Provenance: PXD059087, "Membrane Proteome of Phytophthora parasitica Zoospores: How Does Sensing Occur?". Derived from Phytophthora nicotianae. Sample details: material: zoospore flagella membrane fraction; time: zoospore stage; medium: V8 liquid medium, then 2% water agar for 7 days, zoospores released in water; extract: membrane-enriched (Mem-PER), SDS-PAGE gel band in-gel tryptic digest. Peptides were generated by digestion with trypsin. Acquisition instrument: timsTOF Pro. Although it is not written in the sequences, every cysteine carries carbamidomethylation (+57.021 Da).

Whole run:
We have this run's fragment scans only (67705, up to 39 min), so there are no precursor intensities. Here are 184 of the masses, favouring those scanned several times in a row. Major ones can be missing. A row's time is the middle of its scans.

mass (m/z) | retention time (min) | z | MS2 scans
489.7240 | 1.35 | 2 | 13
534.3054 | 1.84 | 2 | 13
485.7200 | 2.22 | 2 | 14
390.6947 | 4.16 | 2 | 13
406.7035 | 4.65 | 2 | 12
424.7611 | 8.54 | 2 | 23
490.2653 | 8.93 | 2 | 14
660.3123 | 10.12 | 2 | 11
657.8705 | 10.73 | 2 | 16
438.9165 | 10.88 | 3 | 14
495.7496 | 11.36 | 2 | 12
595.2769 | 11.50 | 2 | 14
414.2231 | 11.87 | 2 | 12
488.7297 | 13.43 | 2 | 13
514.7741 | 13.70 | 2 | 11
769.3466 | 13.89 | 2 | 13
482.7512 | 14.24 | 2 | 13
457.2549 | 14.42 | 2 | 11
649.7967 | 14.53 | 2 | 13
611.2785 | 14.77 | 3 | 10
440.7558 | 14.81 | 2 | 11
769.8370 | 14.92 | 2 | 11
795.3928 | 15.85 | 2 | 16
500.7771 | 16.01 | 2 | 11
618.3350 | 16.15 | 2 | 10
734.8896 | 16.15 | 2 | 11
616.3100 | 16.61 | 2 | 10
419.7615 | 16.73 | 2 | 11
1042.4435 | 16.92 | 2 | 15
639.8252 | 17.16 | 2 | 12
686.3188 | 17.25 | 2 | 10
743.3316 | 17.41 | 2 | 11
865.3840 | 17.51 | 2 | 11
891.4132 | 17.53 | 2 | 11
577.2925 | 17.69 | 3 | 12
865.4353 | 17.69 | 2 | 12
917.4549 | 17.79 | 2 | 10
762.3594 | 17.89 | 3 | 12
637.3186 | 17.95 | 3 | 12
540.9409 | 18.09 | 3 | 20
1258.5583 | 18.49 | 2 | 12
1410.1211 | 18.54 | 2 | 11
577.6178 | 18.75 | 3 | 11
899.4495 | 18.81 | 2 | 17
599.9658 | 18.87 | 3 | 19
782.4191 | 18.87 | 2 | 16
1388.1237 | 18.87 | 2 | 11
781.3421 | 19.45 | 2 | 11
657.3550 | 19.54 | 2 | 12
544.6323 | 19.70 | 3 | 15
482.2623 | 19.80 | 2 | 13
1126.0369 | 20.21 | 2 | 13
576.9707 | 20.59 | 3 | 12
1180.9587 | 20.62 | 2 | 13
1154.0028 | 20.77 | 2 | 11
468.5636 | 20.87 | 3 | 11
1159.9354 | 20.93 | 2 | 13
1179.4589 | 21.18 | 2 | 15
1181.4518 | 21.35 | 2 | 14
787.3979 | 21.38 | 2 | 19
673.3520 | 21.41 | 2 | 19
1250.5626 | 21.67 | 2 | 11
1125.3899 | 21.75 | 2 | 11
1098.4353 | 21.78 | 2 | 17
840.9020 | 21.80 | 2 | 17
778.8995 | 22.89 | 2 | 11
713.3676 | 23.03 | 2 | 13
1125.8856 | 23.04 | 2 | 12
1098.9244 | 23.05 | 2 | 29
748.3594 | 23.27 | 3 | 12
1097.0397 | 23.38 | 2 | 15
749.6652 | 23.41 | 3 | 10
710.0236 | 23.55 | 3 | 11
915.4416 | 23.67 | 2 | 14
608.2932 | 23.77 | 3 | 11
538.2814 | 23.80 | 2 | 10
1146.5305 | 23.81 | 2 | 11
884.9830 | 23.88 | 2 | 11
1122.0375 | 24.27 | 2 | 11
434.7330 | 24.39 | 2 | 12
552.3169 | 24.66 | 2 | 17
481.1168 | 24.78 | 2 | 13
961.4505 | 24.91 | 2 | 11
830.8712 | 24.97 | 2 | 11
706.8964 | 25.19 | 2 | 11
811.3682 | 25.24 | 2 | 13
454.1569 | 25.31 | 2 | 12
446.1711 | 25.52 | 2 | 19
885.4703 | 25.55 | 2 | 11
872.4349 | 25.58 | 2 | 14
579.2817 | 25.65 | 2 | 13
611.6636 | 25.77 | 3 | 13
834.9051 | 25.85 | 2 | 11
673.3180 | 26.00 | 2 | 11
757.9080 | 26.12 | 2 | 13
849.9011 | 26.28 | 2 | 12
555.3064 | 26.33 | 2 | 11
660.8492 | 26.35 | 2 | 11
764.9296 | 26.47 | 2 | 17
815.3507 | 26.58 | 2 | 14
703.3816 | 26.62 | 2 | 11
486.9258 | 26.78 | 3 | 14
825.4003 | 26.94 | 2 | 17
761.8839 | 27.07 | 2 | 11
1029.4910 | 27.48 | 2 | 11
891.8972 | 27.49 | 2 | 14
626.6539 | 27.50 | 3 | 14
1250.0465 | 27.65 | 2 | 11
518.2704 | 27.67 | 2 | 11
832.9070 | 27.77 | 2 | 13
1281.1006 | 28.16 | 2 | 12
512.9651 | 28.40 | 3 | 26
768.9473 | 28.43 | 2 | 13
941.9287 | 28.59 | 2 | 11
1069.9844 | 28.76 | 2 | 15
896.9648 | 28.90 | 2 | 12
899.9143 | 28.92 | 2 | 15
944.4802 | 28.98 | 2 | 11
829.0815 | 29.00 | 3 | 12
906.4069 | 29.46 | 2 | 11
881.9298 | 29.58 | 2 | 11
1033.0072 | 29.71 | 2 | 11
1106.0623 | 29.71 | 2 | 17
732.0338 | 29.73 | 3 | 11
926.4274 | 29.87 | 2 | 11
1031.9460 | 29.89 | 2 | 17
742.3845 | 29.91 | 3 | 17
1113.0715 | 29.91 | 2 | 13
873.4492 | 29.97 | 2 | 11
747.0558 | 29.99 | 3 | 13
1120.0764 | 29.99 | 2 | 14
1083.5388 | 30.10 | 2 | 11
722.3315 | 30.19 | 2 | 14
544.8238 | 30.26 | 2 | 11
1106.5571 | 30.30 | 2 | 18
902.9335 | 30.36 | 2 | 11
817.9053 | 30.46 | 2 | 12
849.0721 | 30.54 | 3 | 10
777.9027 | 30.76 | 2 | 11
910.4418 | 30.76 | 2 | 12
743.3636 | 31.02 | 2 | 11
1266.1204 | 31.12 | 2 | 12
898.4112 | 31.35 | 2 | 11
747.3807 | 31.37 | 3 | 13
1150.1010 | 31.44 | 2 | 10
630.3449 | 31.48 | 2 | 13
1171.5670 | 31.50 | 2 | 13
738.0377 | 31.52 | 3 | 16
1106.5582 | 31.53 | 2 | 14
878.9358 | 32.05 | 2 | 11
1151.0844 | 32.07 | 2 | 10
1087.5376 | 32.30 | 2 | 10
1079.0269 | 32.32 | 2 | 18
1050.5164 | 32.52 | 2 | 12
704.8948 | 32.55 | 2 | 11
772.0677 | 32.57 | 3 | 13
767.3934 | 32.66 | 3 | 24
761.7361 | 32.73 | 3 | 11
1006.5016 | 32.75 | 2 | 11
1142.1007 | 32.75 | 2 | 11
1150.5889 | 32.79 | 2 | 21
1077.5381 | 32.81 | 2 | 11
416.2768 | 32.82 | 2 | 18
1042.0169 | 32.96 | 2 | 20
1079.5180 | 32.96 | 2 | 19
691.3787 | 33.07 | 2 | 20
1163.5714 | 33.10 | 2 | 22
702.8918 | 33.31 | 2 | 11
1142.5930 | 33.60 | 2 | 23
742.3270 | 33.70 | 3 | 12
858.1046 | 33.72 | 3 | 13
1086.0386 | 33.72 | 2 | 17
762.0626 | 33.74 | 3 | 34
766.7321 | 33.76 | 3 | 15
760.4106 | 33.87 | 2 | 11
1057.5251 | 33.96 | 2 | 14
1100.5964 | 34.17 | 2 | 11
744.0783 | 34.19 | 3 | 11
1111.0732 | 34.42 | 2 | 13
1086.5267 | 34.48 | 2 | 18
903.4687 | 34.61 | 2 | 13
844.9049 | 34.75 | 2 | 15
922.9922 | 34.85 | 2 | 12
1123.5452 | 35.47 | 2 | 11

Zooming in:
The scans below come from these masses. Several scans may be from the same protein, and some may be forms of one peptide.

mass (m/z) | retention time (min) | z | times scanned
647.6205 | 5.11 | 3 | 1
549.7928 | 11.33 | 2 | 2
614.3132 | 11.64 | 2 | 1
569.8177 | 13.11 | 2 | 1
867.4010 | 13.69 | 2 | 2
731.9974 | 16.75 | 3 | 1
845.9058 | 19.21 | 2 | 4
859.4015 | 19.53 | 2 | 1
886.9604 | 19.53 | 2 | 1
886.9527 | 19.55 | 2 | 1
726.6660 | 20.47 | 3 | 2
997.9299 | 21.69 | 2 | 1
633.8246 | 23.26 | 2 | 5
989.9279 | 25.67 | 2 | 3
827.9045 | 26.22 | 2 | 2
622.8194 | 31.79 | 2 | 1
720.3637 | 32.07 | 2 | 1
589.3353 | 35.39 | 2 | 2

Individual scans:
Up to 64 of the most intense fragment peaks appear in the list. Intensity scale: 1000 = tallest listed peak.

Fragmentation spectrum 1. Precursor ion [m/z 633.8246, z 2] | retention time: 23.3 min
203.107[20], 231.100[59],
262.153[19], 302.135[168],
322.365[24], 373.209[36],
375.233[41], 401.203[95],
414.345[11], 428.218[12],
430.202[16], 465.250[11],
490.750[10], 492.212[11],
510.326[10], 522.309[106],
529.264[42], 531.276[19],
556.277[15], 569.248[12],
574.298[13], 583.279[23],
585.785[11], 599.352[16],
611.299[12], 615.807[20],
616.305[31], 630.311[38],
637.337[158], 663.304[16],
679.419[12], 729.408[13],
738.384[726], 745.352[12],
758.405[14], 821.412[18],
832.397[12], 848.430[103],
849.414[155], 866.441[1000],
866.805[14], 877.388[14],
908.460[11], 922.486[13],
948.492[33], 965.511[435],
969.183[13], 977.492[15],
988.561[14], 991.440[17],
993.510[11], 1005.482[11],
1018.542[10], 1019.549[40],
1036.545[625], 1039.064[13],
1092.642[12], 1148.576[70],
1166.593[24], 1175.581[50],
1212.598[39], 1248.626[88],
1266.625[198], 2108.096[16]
Labelled peaks:
y2	262.153
y3	375.233
y4	522.309
y5	637.337
y6	738.384
y7	866.441
y8	965.511
y9	1036.545
b2	231.100
b3	302.135
b4	401.203
b5	529.264
b6	630.311
b9	1005.482
y7-H2O	848.430
y7-NH3	849.414
y8-NH3	948.492
y9-H2O	1018.542
y10-NH3	1148.576
y10-H2O²⁺	574.298
a4	373.209
a9	977.492
int. EAVQ	428.218
int. QTDF	492.212
Rank 1: TEAVQTDFLSR (almost certain, 99%)

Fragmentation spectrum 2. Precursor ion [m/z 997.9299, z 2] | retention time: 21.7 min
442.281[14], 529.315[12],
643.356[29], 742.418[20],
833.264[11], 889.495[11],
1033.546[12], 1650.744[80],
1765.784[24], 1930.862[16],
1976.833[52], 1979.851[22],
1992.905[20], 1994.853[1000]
Labelled peaks:
y4	442.281
y5	529.315
y6	643.356
y7	742.418
y8	889.495
y10	1033.546
y15	1650.744
y16	1765.784
b7	833.264
precursor	1994.853
Rank 1: NDDPDM[Oxidation]EEGSFVNSPAVR (almost certain, 99%)

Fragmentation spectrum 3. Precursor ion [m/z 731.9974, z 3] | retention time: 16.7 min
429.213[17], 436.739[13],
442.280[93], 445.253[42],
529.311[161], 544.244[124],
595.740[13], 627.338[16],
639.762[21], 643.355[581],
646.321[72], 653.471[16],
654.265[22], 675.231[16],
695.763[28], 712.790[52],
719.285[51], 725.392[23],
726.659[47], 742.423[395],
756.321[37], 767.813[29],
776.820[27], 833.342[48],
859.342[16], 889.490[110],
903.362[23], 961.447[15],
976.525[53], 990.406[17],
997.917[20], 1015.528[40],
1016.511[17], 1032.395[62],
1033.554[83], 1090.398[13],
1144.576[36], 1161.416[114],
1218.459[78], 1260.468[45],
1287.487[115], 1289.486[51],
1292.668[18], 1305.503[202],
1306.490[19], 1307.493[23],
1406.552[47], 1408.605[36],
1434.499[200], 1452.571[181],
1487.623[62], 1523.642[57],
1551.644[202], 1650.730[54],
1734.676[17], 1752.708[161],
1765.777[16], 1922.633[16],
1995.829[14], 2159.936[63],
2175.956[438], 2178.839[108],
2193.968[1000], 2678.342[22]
Against scan 2, this peptide measures about 199.13 Da heavier. Shared peaks include that scan's y4, y5, y6, y7, y8, y10, y15 and y16. Shifted by that mass: that scan's b7 to 1032.395 (b9 here).
Labelled peaks:
y4	442.280
y5	529.311
y6	643.355
y7	742.423
y8	889.490
y8²⁺	445.253
y9	976.525
y10	1033.554
y12²⁺	646.321
y15	1650.730
y16	1765.777
y18²⁺	997.917
b4	429.213
b5	544.244
b7	756.321
b8	903.362
b9	1032.395
b11	1218.459
b12	1305.503
b13	1452.571
b14	1551.644
b15²⁺	833.342
b16	1752.708
y7-NH3	725.392
y8-NH3²⁺	436.739
y10-H2O	1015.528
y10-NH3	1016.511
y11-H2O	1144.576
b12-H2O	1287.487
b14-NH3²⁺	767.813
b16-H2O	1734.676
a14	1523.642
precursor	2193.968
int. PDM[Oxidation]EEG	675.231
Rank 1: AKNDDPDM[Oxidation]EEGSFVNSPAVR (almost certain, 99%)

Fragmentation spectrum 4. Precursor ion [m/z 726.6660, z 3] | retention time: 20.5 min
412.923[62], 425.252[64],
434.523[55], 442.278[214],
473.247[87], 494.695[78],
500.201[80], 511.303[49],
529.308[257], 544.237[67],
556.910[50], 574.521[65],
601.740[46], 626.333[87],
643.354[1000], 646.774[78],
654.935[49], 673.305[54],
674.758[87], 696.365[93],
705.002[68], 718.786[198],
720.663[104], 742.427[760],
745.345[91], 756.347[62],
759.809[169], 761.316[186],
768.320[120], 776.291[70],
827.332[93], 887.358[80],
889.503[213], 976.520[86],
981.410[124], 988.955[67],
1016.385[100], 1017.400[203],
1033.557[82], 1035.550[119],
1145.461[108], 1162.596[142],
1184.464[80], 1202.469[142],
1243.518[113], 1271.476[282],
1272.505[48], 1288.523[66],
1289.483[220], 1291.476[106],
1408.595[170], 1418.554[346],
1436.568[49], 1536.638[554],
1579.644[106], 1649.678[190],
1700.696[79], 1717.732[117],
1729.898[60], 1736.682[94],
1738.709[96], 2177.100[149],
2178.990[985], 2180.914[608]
Compared with scan 3, this peptide measures about 15.99 Da lighter. The peaks in common include that scan's b5, y4, y5, y6, y7, y8, y9 and y10. Moved by the same mass: scan 3's b8 to 887.358, b9 to 1016.385, b11 to 1202.469, b12 to 1289.483, b13 to 1436.568.
Labelled peaks:
y4	442.278
y5	529.308
y6	643.354
y7	742.427
y8	889.503
y9	976.520
y10	1033.557
y11	1162.596
b5	544.237
b8	887.358
b9	1016.385
b10	1145.461
b11	1202.469
b11²⁺	601.740
b12	1289.483
b13	1436.568
b13²⁺	718.786
b14²⁺	768.320
b15	1649.678
b16	1736.682
y4-NH3	425.252
y5-H2O	511.303
y6-NH3	626.333
y18-NH3²⁺	981.410
b11-H2O	1184.464
b12-H2O	1271.476
b13-H2O	1418.554
b14-NH3²⁺	759.809
precursor-H2O³⁺	720.663
Rank 1: AKNDDPDMEEGSFVNSPAVR (almost certain, 99%)

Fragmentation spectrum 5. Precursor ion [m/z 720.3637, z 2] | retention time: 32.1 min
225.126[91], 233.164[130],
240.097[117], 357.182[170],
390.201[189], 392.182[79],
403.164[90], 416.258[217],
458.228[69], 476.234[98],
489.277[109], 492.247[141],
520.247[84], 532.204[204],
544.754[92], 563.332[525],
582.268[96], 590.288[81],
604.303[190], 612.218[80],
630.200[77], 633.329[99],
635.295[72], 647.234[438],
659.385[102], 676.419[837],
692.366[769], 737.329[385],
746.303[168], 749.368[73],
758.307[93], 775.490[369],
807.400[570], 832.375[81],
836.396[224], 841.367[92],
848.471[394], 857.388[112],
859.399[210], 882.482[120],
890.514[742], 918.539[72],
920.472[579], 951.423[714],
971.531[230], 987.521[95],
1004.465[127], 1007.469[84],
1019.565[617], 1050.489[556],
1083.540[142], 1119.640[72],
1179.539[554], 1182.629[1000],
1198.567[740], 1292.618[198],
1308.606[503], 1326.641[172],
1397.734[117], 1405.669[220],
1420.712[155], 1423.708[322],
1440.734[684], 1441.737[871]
Labelled peaks:
y3	416.258
y4	563.332
y5	676.419
y6	775.490
y7	890.514
y8	1019.565
y9	1182.629
y5-NH3	659.385
b2-H2O	240.097
b3-H2O	403.164
b4-H2O	532.204
b5-H2O	647.234
b6-H2O	746.303
b7-H2O	859.399
Rank 1: EQYEDVLFLQR (almost certain, 99%)

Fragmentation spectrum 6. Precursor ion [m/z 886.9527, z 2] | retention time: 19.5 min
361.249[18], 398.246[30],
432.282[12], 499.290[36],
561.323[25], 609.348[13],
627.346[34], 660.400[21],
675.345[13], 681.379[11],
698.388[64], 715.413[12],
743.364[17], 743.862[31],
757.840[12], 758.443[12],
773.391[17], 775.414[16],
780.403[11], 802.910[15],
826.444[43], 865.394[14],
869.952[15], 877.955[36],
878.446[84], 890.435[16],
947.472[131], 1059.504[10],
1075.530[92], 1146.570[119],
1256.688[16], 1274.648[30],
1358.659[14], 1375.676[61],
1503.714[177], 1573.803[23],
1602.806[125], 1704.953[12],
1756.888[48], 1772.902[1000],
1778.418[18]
Labelled peaks:
y3	361.249
y4	432.282
y5	561.323
y6	660.400
y7	775.414
y8	890.435
y9	947.472
y10	1075.530
y11	1146.570
y13	1375.676
y14	1503.714
y15	1602.806
b4	398.246
b5	499.290
b6	627.346
b7	698.388
b8	826.444
y13-NH3	1358.659
y14-H2O²⁺	743.364
y14-NH3²⁺	743.862
precursor-H2O²⁺	877.955
precursor-NH3²⁺	878.446
precursor	1772.902
Rank 1: AVVQTQAQGDDVEATLK (almost certain, 99%)

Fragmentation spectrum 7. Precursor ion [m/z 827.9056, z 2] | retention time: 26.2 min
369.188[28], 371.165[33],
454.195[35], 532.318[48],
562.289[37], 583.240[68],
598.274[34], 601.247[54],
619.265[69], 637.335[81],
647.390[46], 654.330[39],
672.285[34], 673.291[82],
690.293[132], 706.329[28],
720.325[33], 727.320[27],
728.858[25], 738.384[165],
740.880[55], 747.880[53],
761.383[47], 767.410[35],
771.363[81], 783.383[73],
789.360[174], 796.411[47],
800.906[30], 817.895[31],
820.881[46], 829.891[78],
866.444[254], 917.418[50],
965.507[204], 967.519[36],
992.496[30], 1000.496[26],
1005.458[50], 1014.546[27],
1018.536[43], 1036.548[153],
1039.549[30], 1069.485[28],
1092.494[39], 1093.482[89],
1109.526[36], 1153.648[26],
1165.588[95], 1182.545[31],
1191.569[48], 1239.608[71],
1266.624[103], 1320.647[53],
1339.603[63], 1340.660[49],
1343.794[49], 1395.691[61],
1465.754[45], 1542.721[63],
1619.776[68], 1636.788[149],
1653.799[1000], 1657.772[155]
Relative to scan 1, the neutral mass is about 388.16 Da heavier. Recurring here: that scan's y5, y6, y7, y8 and y9. Moved by the same mass: scan 1's b2 to 619.265 (b6 here), b3 to 690.293 (b7 here), b4 to 789.360 (b8 here), b5 to 917.418 (b9 here).
Labelled peaks:
y5	637.335
y6	738.384
y7	866.444
y8	965.507
y9	1036.548
y10	1165.588
y11	1266.624
y12	1395.691
b6	619.265
b7	690.293
b8	789.360
b9	917.418
y9-H2O	1018.536
b6-H2O	601.247
b7-H2O	672.285
b8-H2O	771.363
Rank 1: GTTETEAVQTDFLSR (almost certain, 99%)

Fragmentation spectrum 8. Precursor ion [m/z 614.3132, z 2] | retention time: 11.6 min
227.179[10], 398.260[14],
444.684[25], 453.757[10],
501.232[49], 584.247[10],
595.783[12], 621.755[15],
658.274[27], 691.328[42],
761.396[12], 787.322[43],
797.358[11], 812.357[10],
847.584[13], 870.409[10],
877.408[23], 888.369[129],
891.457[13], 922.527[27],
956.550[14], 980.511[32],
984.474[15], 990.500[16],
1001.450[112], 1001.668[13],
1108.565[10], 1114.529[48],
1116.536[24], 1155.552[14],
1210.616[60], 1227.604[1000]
Labelled peaks:
y5	658.274
y6	787.322
y7	888.369
y7²⁺	444.684
y8	1001.450
y8²⁺	501.232
y9	1114.529
b2	227.179
Rank 1: LLLTECGHRE (almost certain, 99%)

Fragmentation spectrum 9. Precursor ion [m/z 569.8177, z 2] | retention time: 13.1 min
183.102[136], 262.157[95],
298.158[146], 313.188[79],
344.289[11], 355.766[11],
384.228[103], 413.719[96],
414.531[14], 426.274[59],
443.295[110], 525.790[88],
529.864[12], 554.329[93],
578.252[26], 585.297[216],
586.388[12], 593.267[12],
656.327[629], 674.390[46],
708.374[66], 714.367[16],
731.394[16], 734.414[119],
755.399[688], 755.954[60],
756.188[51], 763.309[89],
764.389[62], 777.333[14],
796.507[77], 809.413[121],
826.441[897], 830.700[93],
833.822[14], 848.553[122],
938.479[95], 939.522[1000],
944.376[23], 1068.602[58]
Labelled peaks:
y4	585.297
y5	656.327
y6	755.399
y7	826.441
y7²⁺	413.719
y8	939.522
b3	313.188
b4	384.228
b6	554.329
b7	714.367
y7-NH3	809.413
Rank 1: AQLAVACIHR (almost certain, 99%)

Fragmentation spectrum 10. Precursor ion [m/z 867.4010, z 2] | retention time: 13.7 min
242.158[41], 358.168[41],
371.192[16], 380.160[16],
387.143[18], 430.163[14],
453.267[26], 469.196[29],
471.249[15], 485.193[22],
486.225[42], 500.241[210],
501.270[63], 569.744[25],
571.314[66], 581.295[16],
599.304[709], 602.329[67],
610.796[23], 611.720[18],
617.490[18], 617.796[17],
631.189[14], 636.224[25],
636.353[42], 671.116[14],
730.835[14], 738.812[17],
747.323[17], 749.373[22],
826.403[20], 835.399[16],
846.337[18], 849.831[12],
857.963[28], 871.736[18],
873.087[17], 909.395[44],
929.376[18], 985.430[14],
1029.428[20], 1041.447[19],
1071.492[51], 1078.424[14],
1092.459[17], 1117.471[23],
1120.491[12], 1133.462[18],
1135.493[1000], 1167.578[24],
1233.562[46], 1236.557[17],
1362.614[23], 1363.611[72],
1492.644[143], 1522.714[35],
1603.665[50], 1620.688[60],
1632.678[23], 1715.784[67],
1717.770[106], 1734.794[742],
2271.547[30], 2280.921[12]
Labelled peaks:
y4	501.270
y5	602.329
y6	749.373
y7	909.395
y9	1135.493
y11	1363.611
y12	1492.644
y13	1620.688
b3	371.192
b4	500.241
b5	599.304
b8	985.430
y9-CH4SO	1071.492
y9-H2O	1117.471
y13-NH3	1603.665
b5-H2O	581.295
a5	571.314
precursor-CH4SO²⁺	835.399
Rank 1: IQEEVPECM[Oxidation]TPTQR (almost certain, 99%)

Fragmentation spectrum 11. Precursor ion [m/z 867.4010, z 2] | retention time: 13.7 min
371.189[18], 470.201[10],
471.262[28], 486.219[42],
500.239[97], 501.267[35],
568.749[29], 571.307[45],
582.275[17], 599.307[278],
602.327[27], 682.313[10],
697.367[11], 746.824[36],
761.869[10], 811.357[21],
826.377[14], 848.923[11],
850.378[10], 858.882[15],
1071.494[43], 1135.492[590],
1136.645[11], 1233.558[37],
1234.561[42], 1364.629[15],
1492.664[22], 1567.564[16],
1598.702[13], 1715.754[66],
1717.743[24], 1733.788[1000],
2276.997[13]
The same precursor as scan 10 and at about the same time. The peaks in common include scan 10's b3, b4, b5, y5, y9 and y12.
Labelled peaks:
y5	602.327
y9	1135.492
y10	1234.561
y11²⁺	682.313
y12	1492.664
y12²⁺	746.824
b3	371.189
b4	500.239
b5	599.307
y9-CH4SO	1071.494
b5-NH3	582.275
a5	571.307
precursor-NH3²⁺	858.882
precursor	1733.788
int. QEEV	486.219
Rank 1: IQEEVPECM[Oxidation]TPTQR (highly likely, 90%)

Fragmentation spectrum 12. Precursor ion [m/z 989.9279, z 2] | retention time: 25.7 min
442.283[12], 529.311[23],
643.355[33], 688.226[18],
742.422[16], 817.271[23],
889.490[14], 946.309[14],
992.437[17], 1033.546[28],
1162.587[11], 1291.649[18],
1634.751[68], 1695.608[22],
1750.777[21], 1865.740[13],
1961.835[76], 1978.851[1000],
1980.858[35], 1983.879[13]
Relative to scan 2, the neutral mass is about 16.00 Da lighter. Shared peaks include scan 2's y4, y5, y6, y7, y8 and y10. Shifted by that mass: that scan's b7 to 817.271, y15 to 1634.751.
Labelled peaks:
y4	442.283
y5	529.311
y6	643.355
y7	742.422
y8	889.490
y10	1033.546
y11	1162.587
y15	1634.751
b6	688.226
b7	817.271
b8	946.309
precursor	1978.851
Rank 1: NDDPDMEEGSFVNSPAVR (almost certain, 99%)

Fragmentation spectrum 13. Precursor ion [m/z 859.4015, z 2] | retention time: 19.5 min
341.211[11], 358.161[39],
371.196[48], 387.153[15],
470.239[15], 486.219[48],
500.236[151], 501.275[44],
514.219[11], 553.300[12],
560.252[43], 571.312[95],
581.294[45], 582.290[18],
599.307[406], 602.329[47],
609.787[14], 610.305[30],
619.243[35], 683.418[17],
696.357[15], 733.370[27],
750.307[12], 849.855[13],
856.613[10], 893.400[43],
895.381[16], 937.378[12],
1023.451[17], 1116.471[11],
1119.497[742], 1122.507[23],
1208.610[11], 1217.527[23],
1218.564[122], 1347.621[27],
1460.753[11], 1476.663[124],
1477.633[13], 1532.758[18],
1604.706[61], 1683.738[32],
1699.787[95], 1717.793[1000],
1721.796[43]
Relative to scan 10, the neutral mass is about 16.00 Da lighter. Shared peaks include scan 10's b3, b4, b5, y4 and y5. Moved by the same mass: that scan's y6 to 733.370, y7 to 893.400, y9 to 1119.497, y11 to 1347.621, y12 to 1476.663.
Labelled peaks:
y4	501.275
y5	602.329
y6	733.370
y7	893.400
y9	1119.497
y9²⁺	560.252
y10	1218.564
y10²⁺	609.787
y11	1347.621
y12	1476.663
y13	1604.706
b3	371.196
b4	500.236
b5	599.307
b6	696.357
b9	1116.471
b10	1217.527
b5-H2O	581.294
a5	571.312
precursor	1717.793
int. EEV	358.161
int. QEE	387.153
int. QEEV	486.219
Rank 1: IQEEVPECMTPTQR (almost certain, 99%)

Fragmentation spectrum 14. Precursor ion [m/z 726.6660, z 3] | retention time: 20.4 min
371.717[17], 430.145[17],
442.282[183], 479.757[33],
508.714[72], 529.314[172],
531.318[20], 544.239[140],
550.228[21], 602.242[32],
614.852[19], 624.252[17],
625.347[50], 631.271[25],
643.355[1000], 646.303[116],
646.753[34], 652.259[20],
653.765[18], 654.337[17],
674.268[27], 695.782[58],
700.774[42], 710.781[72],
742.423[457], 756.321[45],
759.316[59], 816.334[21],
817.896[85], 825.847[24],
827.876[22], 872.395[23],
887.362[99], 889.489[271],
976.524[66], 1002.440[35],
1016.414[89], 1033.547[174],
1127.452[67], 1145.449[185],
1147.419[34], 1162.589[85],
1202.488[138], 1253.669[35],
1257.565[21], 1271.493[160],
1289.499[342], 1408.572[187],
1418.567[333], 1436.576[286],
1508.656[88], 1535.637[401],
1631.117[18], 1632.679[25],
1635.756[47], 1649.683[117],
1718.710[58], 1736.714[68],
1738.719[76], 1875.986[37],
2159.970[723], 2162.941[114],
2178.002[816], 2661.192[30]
Same precursor as scan 4 and at about the same time. Recurring here: that scan's y4, y5, y6, y7, y8, y9, y10 and y11.
Labelled peaks:
y4	442.282
y5	529.314
y6	643.355
y7	742.423
y7²⁺	371.717
y8	889.489
y9	976.524
y10	1033.547
y11	1162.589
b5	544.239
b7	756.321
b8	887.362
b9	1016.414
b10	1145.449
b12	1289.499
b13	1436.576
b14	1535.637
b15	1649.683
b16	1736.714
b19²⁺	1002.440
y6-H2O	625.347
y9-H2O²⁺	479.757
b12-H2O	1271.493
b13-H2O	1418.567
b14-H2O²⁺	759.316
b15-H2O²⁺	816.334
b16-H2O	1718.710
a13	1408.572
Rank 1: AKNDDPDMEEGSFVNSPAVR (almost certain, 99%)

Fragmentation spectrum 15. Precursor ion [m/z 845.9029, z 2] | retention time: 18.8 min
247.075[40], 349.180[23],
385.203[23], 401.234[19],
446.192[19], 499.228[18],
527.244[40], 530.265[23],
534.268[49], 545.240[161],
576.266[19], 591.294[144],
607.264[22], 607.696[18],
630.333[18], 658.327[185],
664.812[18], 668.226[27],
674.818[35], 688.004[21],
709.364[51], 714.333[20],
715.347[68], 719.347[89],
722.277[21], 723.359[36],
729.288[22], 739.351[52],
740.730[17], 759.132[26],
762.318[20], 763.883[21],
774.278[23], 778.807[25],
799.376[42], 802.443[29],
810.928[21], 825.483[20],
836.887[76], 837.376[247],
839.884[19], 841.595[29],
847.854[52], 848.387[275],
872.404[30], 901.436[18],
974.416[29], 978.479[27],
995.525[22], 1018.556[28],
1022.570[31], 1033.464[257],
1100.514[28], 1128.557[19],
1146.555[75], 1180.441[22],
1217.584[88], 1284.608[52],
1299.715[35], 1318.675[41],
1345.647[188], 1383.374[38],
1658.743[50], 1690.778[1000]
Labelled peaks:
y3	349.180
y5	534.268
y6	591.294
y7	719.347
y10	1033.464
y11	1146.555
y12	1217.584
y13	1345.647
b2	247.075
b5	545.240
b6	658.327
b7	715.347
b10	1100.514
y11-H2O	1128.557
y13-NH3²⁺	664.812
a6	630.333
precursor-H2O²⁺	836.887
precursor-NH3²⁺	837.376
precursor	1690.778
Rank 1: DMVQALGEQQGGQSSR (highly likely, 95%)

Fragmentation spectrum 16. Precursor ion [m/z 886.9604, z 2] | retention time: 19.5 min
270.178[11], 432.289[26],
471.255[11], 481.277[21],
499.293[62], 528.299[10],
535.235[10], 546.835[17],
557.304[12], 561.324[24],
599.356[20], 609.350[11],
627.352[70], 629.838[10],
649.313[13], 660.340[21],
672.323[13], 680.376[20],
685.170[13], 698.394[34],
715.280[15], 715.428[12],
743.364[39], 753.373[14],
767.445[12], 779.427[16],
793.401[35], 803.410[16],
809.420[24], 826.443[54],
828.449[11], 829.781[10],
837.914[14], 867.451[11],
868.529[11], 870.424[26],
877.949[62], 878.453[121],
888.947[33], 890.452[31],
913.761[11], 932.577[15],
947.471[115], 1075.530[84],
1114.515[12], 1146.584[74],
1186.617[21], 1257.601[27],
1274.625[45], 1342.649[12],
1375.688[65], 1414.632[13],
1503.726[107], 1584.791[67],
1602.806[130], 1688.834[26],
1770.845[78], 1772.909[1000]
The same precursor as scan 6 and at about the same time. The peaks in common include that scan's y5, y8, y9, y10, y11, y13, y14 and y15.
Labelled peaks:
y4	432.289
y5	561.324
y8	890.452
y9	947.471
y10	1075.530
y11	1146.584
y12	1274.625
y13	1375.688
y14	1503.726
y15	1602.806
b3	270.178
b5	499.293
b6	627.352
b7	698.394
b8	826.443
y12-NH3	1257.601
y14-H2O²⁺	743.364
y15-H2O	1584.791
y15-NH3²⁺	793.401
b5-H2O	481.277
b6-H2O	609.350
b7-H2O	680.376
b8-NH3	809.420
a6	599.356
precursor-H2O²⁺	877.949
precursor-NH3²⁺	878.453
precursor	1772.909
Rank 1: AVVQTQAQGDDVEATLK (almost certain, 99%)

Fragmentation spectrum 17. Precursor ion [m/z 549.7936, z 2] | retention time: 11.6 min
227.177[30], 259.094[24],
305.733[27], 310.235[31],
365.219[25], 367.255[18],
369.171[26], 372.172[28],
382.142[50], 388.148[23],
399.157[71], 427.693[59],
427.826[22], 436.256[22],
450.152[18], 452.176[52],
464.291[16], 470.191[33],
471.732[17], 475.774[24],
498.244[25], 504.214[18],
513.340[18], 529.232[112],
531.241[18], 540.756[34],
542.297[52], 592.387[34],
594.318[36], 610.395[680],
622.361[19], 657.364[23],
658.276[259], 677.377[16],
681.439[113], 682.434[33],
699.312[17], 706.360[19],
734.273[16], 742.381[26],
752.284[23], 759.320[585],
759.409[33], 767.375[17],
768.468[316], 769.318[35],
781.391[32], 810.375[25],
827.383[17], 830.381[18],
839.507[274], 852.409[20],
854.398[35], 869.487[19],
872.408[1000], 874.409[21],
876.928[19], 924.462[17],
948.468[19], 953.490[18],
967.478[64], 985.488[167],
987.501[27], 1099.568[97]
Against scan 8, this peptide measures about 129.04 Da lighter. Shared peaks include that scan's b2. Shifted by that mass: scan 8's y5 to 529.232 (y4 here), y6 to 658.276 (y5 here), y7 to 759.320 (y6 here), y8 to 872.408 (y7 here), y9 to 985.488 (y8 here).
Labelled peaks:
y4	529.232
y5	658.276
y6	759.320
y7	872.408
y8	985.488
b2	227.177
b8	924.462
y7-H2O	854.398
y8-H2O	967.478
int. LTEC	504.214
Rank 1: LLLTECGHR (highly likely, 95%)
Apparently also in the isolation window: EEASAPPAVVK, 2+, precursor 549.30. Ions: b2 259.094, y5 513.340, y6 610.395, y8 768.468, y9 839.507, b9 852.409

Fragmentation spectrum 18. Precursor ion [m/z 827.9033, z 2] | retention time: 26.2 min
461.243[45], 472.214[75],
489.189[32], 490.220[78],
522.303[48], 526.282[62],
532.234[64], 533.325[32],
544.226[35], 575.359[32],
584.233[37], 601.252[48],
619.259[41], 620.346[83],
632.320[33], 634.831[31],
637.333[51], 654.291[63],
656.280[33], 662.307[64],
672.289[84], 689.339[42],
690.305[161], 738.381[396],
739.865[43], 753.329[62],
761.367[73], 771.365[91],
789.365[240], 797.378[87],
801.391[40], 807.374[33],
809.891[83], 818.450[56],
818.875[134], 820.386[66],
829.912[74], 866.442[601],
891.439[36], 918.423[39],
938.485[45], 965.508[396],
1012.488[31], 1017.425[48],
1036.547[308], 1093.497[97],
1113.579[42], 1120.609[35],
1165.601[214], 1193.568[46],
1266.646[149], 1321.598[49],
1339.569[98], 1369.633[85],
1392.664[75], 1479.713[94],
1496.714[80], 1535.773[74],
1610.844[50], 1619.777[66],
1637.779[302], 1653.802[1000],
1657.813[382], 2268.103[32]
Same precursor as scan 7 and at about the same time. Recurring here: scan 7's b8, y5, y6, y7, y8, y9, y10 and y11.
Labelled peaks:
y4	522.303
y5	637.333
y6	738.381
y7	866.442
y8	965.508
y9	1036.547
y10	1165.601
y11	1266.646
y13	1496.714
b5	490.220
b6	619.259
b7	690.305
b8	789.365
y12-H2O²⁺	689.339
y13-NH3	1479.713
y13-H2O²⁺	739.865
b6-H2O	601.252
b7-H2O	672.289
b8-H2O	771.365
a8	761.367
Rank 1: GTTETEAVQTDFLSR (almost certain, 99%)

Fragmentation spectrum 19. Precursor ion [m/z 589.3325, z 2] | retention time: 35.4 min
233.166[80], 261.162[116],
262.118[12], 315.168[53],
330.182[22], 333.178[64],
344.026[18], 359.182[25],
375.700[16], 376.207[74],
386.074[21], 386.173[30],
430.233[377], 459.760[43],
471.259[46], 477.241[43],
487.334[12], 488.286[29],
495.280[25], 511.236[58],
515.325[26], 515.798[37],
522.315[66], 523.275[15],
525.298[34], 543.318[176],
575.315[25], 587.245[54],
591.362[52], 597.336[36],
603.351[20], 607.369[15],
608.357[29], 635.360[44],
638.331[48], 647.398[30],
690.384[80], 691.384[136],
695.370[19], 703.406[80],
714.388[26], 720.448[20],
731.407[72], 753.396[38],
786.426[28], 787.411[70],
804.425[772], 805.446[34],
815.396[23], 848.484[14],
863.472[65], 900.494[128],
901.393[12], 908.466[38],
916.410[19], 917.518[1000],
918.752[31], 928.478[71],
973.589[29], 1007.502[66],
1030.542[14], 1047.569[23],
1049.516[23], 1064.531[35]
Labelled peaks:
y3	333.178
y4	430.233
y5	543.318
y6	690.384
y7	804.425
y8	917.518
y9²⁺	515.798
b2	261.162
b4	488.286
b5	635.360
y3-H2O	315.168
y5-H2O	525.298
y7-H2O	786.426
y7-NH3	787.411
y8-NH3	900.494
b4-NH3	471.259
b6-NH3	731.407
a2	233.166
int. NF	262.118
Rank 1: FILNFIPEGK (almost certain, 99%)

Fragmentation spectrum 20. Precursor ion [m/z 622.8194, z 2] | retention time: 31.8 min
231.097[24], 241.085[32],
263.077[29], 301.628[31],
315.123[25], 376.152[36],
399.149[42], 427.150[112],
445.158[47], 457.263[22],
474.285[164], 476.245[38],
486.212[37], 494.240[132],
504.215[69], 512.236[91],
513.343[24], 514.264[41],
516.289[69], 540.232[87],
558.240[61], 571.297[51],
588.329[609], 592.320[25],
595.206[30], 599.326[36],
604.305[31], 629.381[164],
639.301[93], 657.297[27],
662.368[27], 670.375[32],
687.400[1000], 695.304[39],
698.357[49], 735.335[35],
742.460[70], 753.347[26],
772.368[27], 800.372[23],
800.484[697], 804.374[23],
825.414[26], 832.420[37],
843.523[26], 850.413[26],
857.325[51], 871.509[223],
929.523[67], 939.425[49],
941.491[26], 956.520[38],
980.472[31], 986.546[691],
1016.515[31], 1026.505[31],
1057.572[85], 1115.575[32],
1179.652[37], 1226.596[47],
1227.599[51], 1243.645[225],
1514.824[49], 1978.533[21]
Labelled peaks:
y3	474.285
y4	588.329
y5	687.400
y6	800.484
y7	929.523
y8	986.546
y9	1115.575
b4	445.158
b5	558.240
y3-NH3	457.263
y4-NH3	571.297
y5-NH3	670.375
b2-H2O	241.085
b4-H2O	427.150
b5-H2O	540.232
b6-H2O	639.301
b7-H2O	753.347
b8-H2O	939.425
a2	231.097
Rank 1: EEGEIVNWLR (almost certain, 99%)

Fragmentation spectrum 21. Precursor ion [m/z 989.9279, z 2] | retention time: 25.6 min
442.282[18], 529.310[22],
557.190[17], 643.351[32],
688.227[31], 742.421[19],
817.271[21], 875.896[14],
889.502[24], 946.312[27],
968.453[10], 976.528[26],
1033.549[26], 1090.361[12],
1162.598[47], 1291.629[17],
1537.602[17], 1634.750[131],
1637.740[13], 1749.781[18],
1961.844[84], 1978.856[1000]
The same precursor as scan 12 and at about the same time. Recurring here: that scan's y4, y5, y6, y7, y8, y10, y11 and y15.
Labelled peaks:
y4	442.282
y5	529.310
y6	643.351
y7	742.421
y8	889.502
y9	976.528
y10	1033.549
y11	1162.598
y12	1291.629
y15	1634.750
y16	1749.781
b5	557.190
b6	688.227
b7	817.271
b8	946.312
b10	1090.361
b14	1537.602
precursor	1978.856
Rank 1: NDDPDMEEGSFVNSPAVR (almost certain, 99%)

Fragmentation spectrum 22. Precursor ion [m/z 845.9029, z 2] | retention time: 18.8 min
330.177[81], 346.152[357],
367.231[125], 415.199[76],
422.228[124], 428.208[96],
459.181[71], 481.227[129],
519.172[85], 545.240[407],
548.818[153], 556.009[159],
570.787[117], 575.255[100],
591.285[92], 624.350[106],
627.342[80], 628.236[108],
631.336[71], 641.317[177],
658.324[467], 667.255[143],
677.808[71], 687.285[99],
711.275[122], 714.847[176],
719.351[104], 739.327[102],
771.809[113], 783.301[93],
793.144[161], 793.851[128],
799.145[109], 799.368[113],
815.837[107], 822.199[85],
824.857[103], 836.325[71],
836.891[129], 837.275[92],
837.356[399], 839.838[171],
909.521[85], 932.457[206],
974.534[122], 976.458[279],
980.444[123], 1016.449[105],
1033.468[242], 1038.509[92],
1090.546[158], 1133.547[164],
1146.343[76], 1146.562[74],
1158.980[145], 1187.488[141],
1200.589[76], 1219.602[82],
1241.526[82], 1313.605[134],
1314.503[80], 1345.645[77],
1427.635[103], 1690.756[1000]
The same precursor as scan 15 and at about the same time. The peaks in common include scan 15's b5, b6, y6, y7, y10, y11 and y13.
Labelled peaks:
y6	591.285
y7	719.351
y9	976.458
y10	1033.468
y11	1146.562
y13	1345.645
b5	545.240
b6	658.324
y8-H2O²⁺	415.199
y10-NH3	1016.449
precursor-H2O²⁺	836.891
Rank 1: DMVQALGEQQGGQSSR (highly likely, 90%)

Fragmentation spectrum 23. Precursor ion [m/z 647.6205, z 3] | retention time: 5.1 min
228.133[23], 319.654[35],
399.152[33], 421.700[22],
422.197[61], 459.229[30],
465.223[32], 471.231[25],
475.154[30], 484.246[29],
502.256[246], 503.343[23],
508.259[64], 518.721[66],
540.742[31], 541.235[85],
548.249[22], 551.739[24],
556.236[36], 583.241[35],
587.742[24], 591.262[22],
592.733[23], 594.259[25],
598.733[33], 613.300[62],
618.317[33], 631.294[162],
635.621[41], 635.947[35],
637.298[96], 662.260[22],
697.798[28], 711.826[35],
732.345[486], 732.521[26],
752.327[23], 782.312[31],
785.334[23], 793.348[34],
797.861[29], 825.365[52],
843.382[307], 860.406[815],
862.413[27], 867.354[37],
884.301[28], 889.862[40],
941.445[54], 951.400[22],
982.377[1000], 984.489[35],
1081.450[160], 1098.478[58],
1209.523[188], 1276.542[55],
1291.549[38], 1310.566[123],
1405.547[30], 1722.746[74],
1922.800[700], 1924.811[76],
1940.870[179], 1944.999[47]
Labelled peaks:
y4	502.256
y5	631.294
y6	732.345
y7	860.406
b5	508.259
b6	637.298
b7	752.327
b8	867.354
b9	982.377
b10	1081.450
b10²⁺	541.235
b11	1209.523
b12	1310.566
y4-H2O	484.246
y7-NH3	843.382
y7-H2O²⁺	421.700
y7-NH3²⁺	422.197
y8-H2O²⁺	471.231
y14-H2O²⁺	793.348
y15-H2O	1722.746
Rank 1: AEHAVEDDDVQTEPEEK (almost certain, 99%)

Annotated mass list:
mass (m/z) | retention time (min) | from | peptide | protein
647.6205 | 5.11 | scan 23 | AEHAVEDDDVQTEPEEK | Uncharacterized protein (W2H2S4)
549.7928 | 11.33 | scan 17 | LLLTECGHR | Uncharacterized protein (W2H2S4)
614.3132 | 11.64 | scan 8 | LLLTECGHRE | Uncharacterized protein (W2H2S4)
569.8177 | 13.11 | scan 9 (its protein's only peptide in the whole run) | AQLAVACIHR | Queuosine 5'-phosphate N-glycosylase/hydrolase (W2HBJ0) (rests on one peptide)
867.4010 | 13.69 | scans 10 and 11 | IQEEVPECM[Oxidation]TPTQR | Uncharacterized protein (W2H2S4)
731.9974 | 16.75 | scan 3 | AKNDDPDM[Oxidation]EEGSFVNSPAVR | Uncharacterized protein (W2H2S4)
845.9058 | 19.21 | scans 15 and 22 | DMVQALGEQQGGQSSR | PDZ domain-containing protein (A0A0W8CVH7)
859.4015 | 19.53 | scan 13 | IQEEVPECMTPTQR | Uncharacterized protein (W2H2S4)
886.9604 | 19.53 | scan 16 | AVVQTQAQGDDVEATLK | PDZ domain-containing protein (A0A0W8CVH7)
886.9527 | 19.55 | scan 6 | AVVQTQAQGDDVEATLK | PDZ domain-containing protein (A0A0W8CVH7)
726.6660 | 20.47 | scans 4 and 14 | AKNDDPDMEEGSFVNSPAVR | Uncharacterized protein (W2H2S4)
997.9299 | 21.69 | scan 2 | NDDPDM[Oxidation]EEGSFVNSPAVR | Uncharacterized protein (W2H2S4)
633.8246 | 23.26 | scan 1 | TEAVQTDFLSR | Uncharacterized protein (W2H2S4)
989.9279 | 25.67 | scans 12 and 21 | NDDPDMEEGSFVNSPAVR | Uncharacterized protein (W2H2S4)
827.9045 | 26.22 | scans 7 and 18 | GTTETEAVQTDFLSR | Uncharacterized protein (W2H2S4)
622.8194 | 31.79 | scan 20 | EEGEIVNWLR | Uncharacterized protein (W2H2S4)
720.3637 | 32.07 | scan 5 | EQYEDVLFLQR | PDZ domain-containing protein (A0A0W8CVH7)
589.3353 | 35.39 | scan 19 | FILNFIPEGK | Uncharacterized protein (W2H2S4)

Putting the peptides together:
- Scans 1, 2, 3, 4, 7, 8, 10, 11, 12, 13, 14, 17, 18, 19, 20, 21 and 23: 10 peptides of Uncharacterized protein (AM587_10017134, W2H2S4). These scans cover residues 273-282, 284-316, 332-346, 395-411 and 425-444 of its 445 residues.
- Scans 5, 6, 15, 16 and 22: 3 peptides of PDZ domain-containing protein (AM587_10009707, A0A0W8CVH7). These scans cover residues 250-265, 308-318 and 613-629 of its 3247 residues.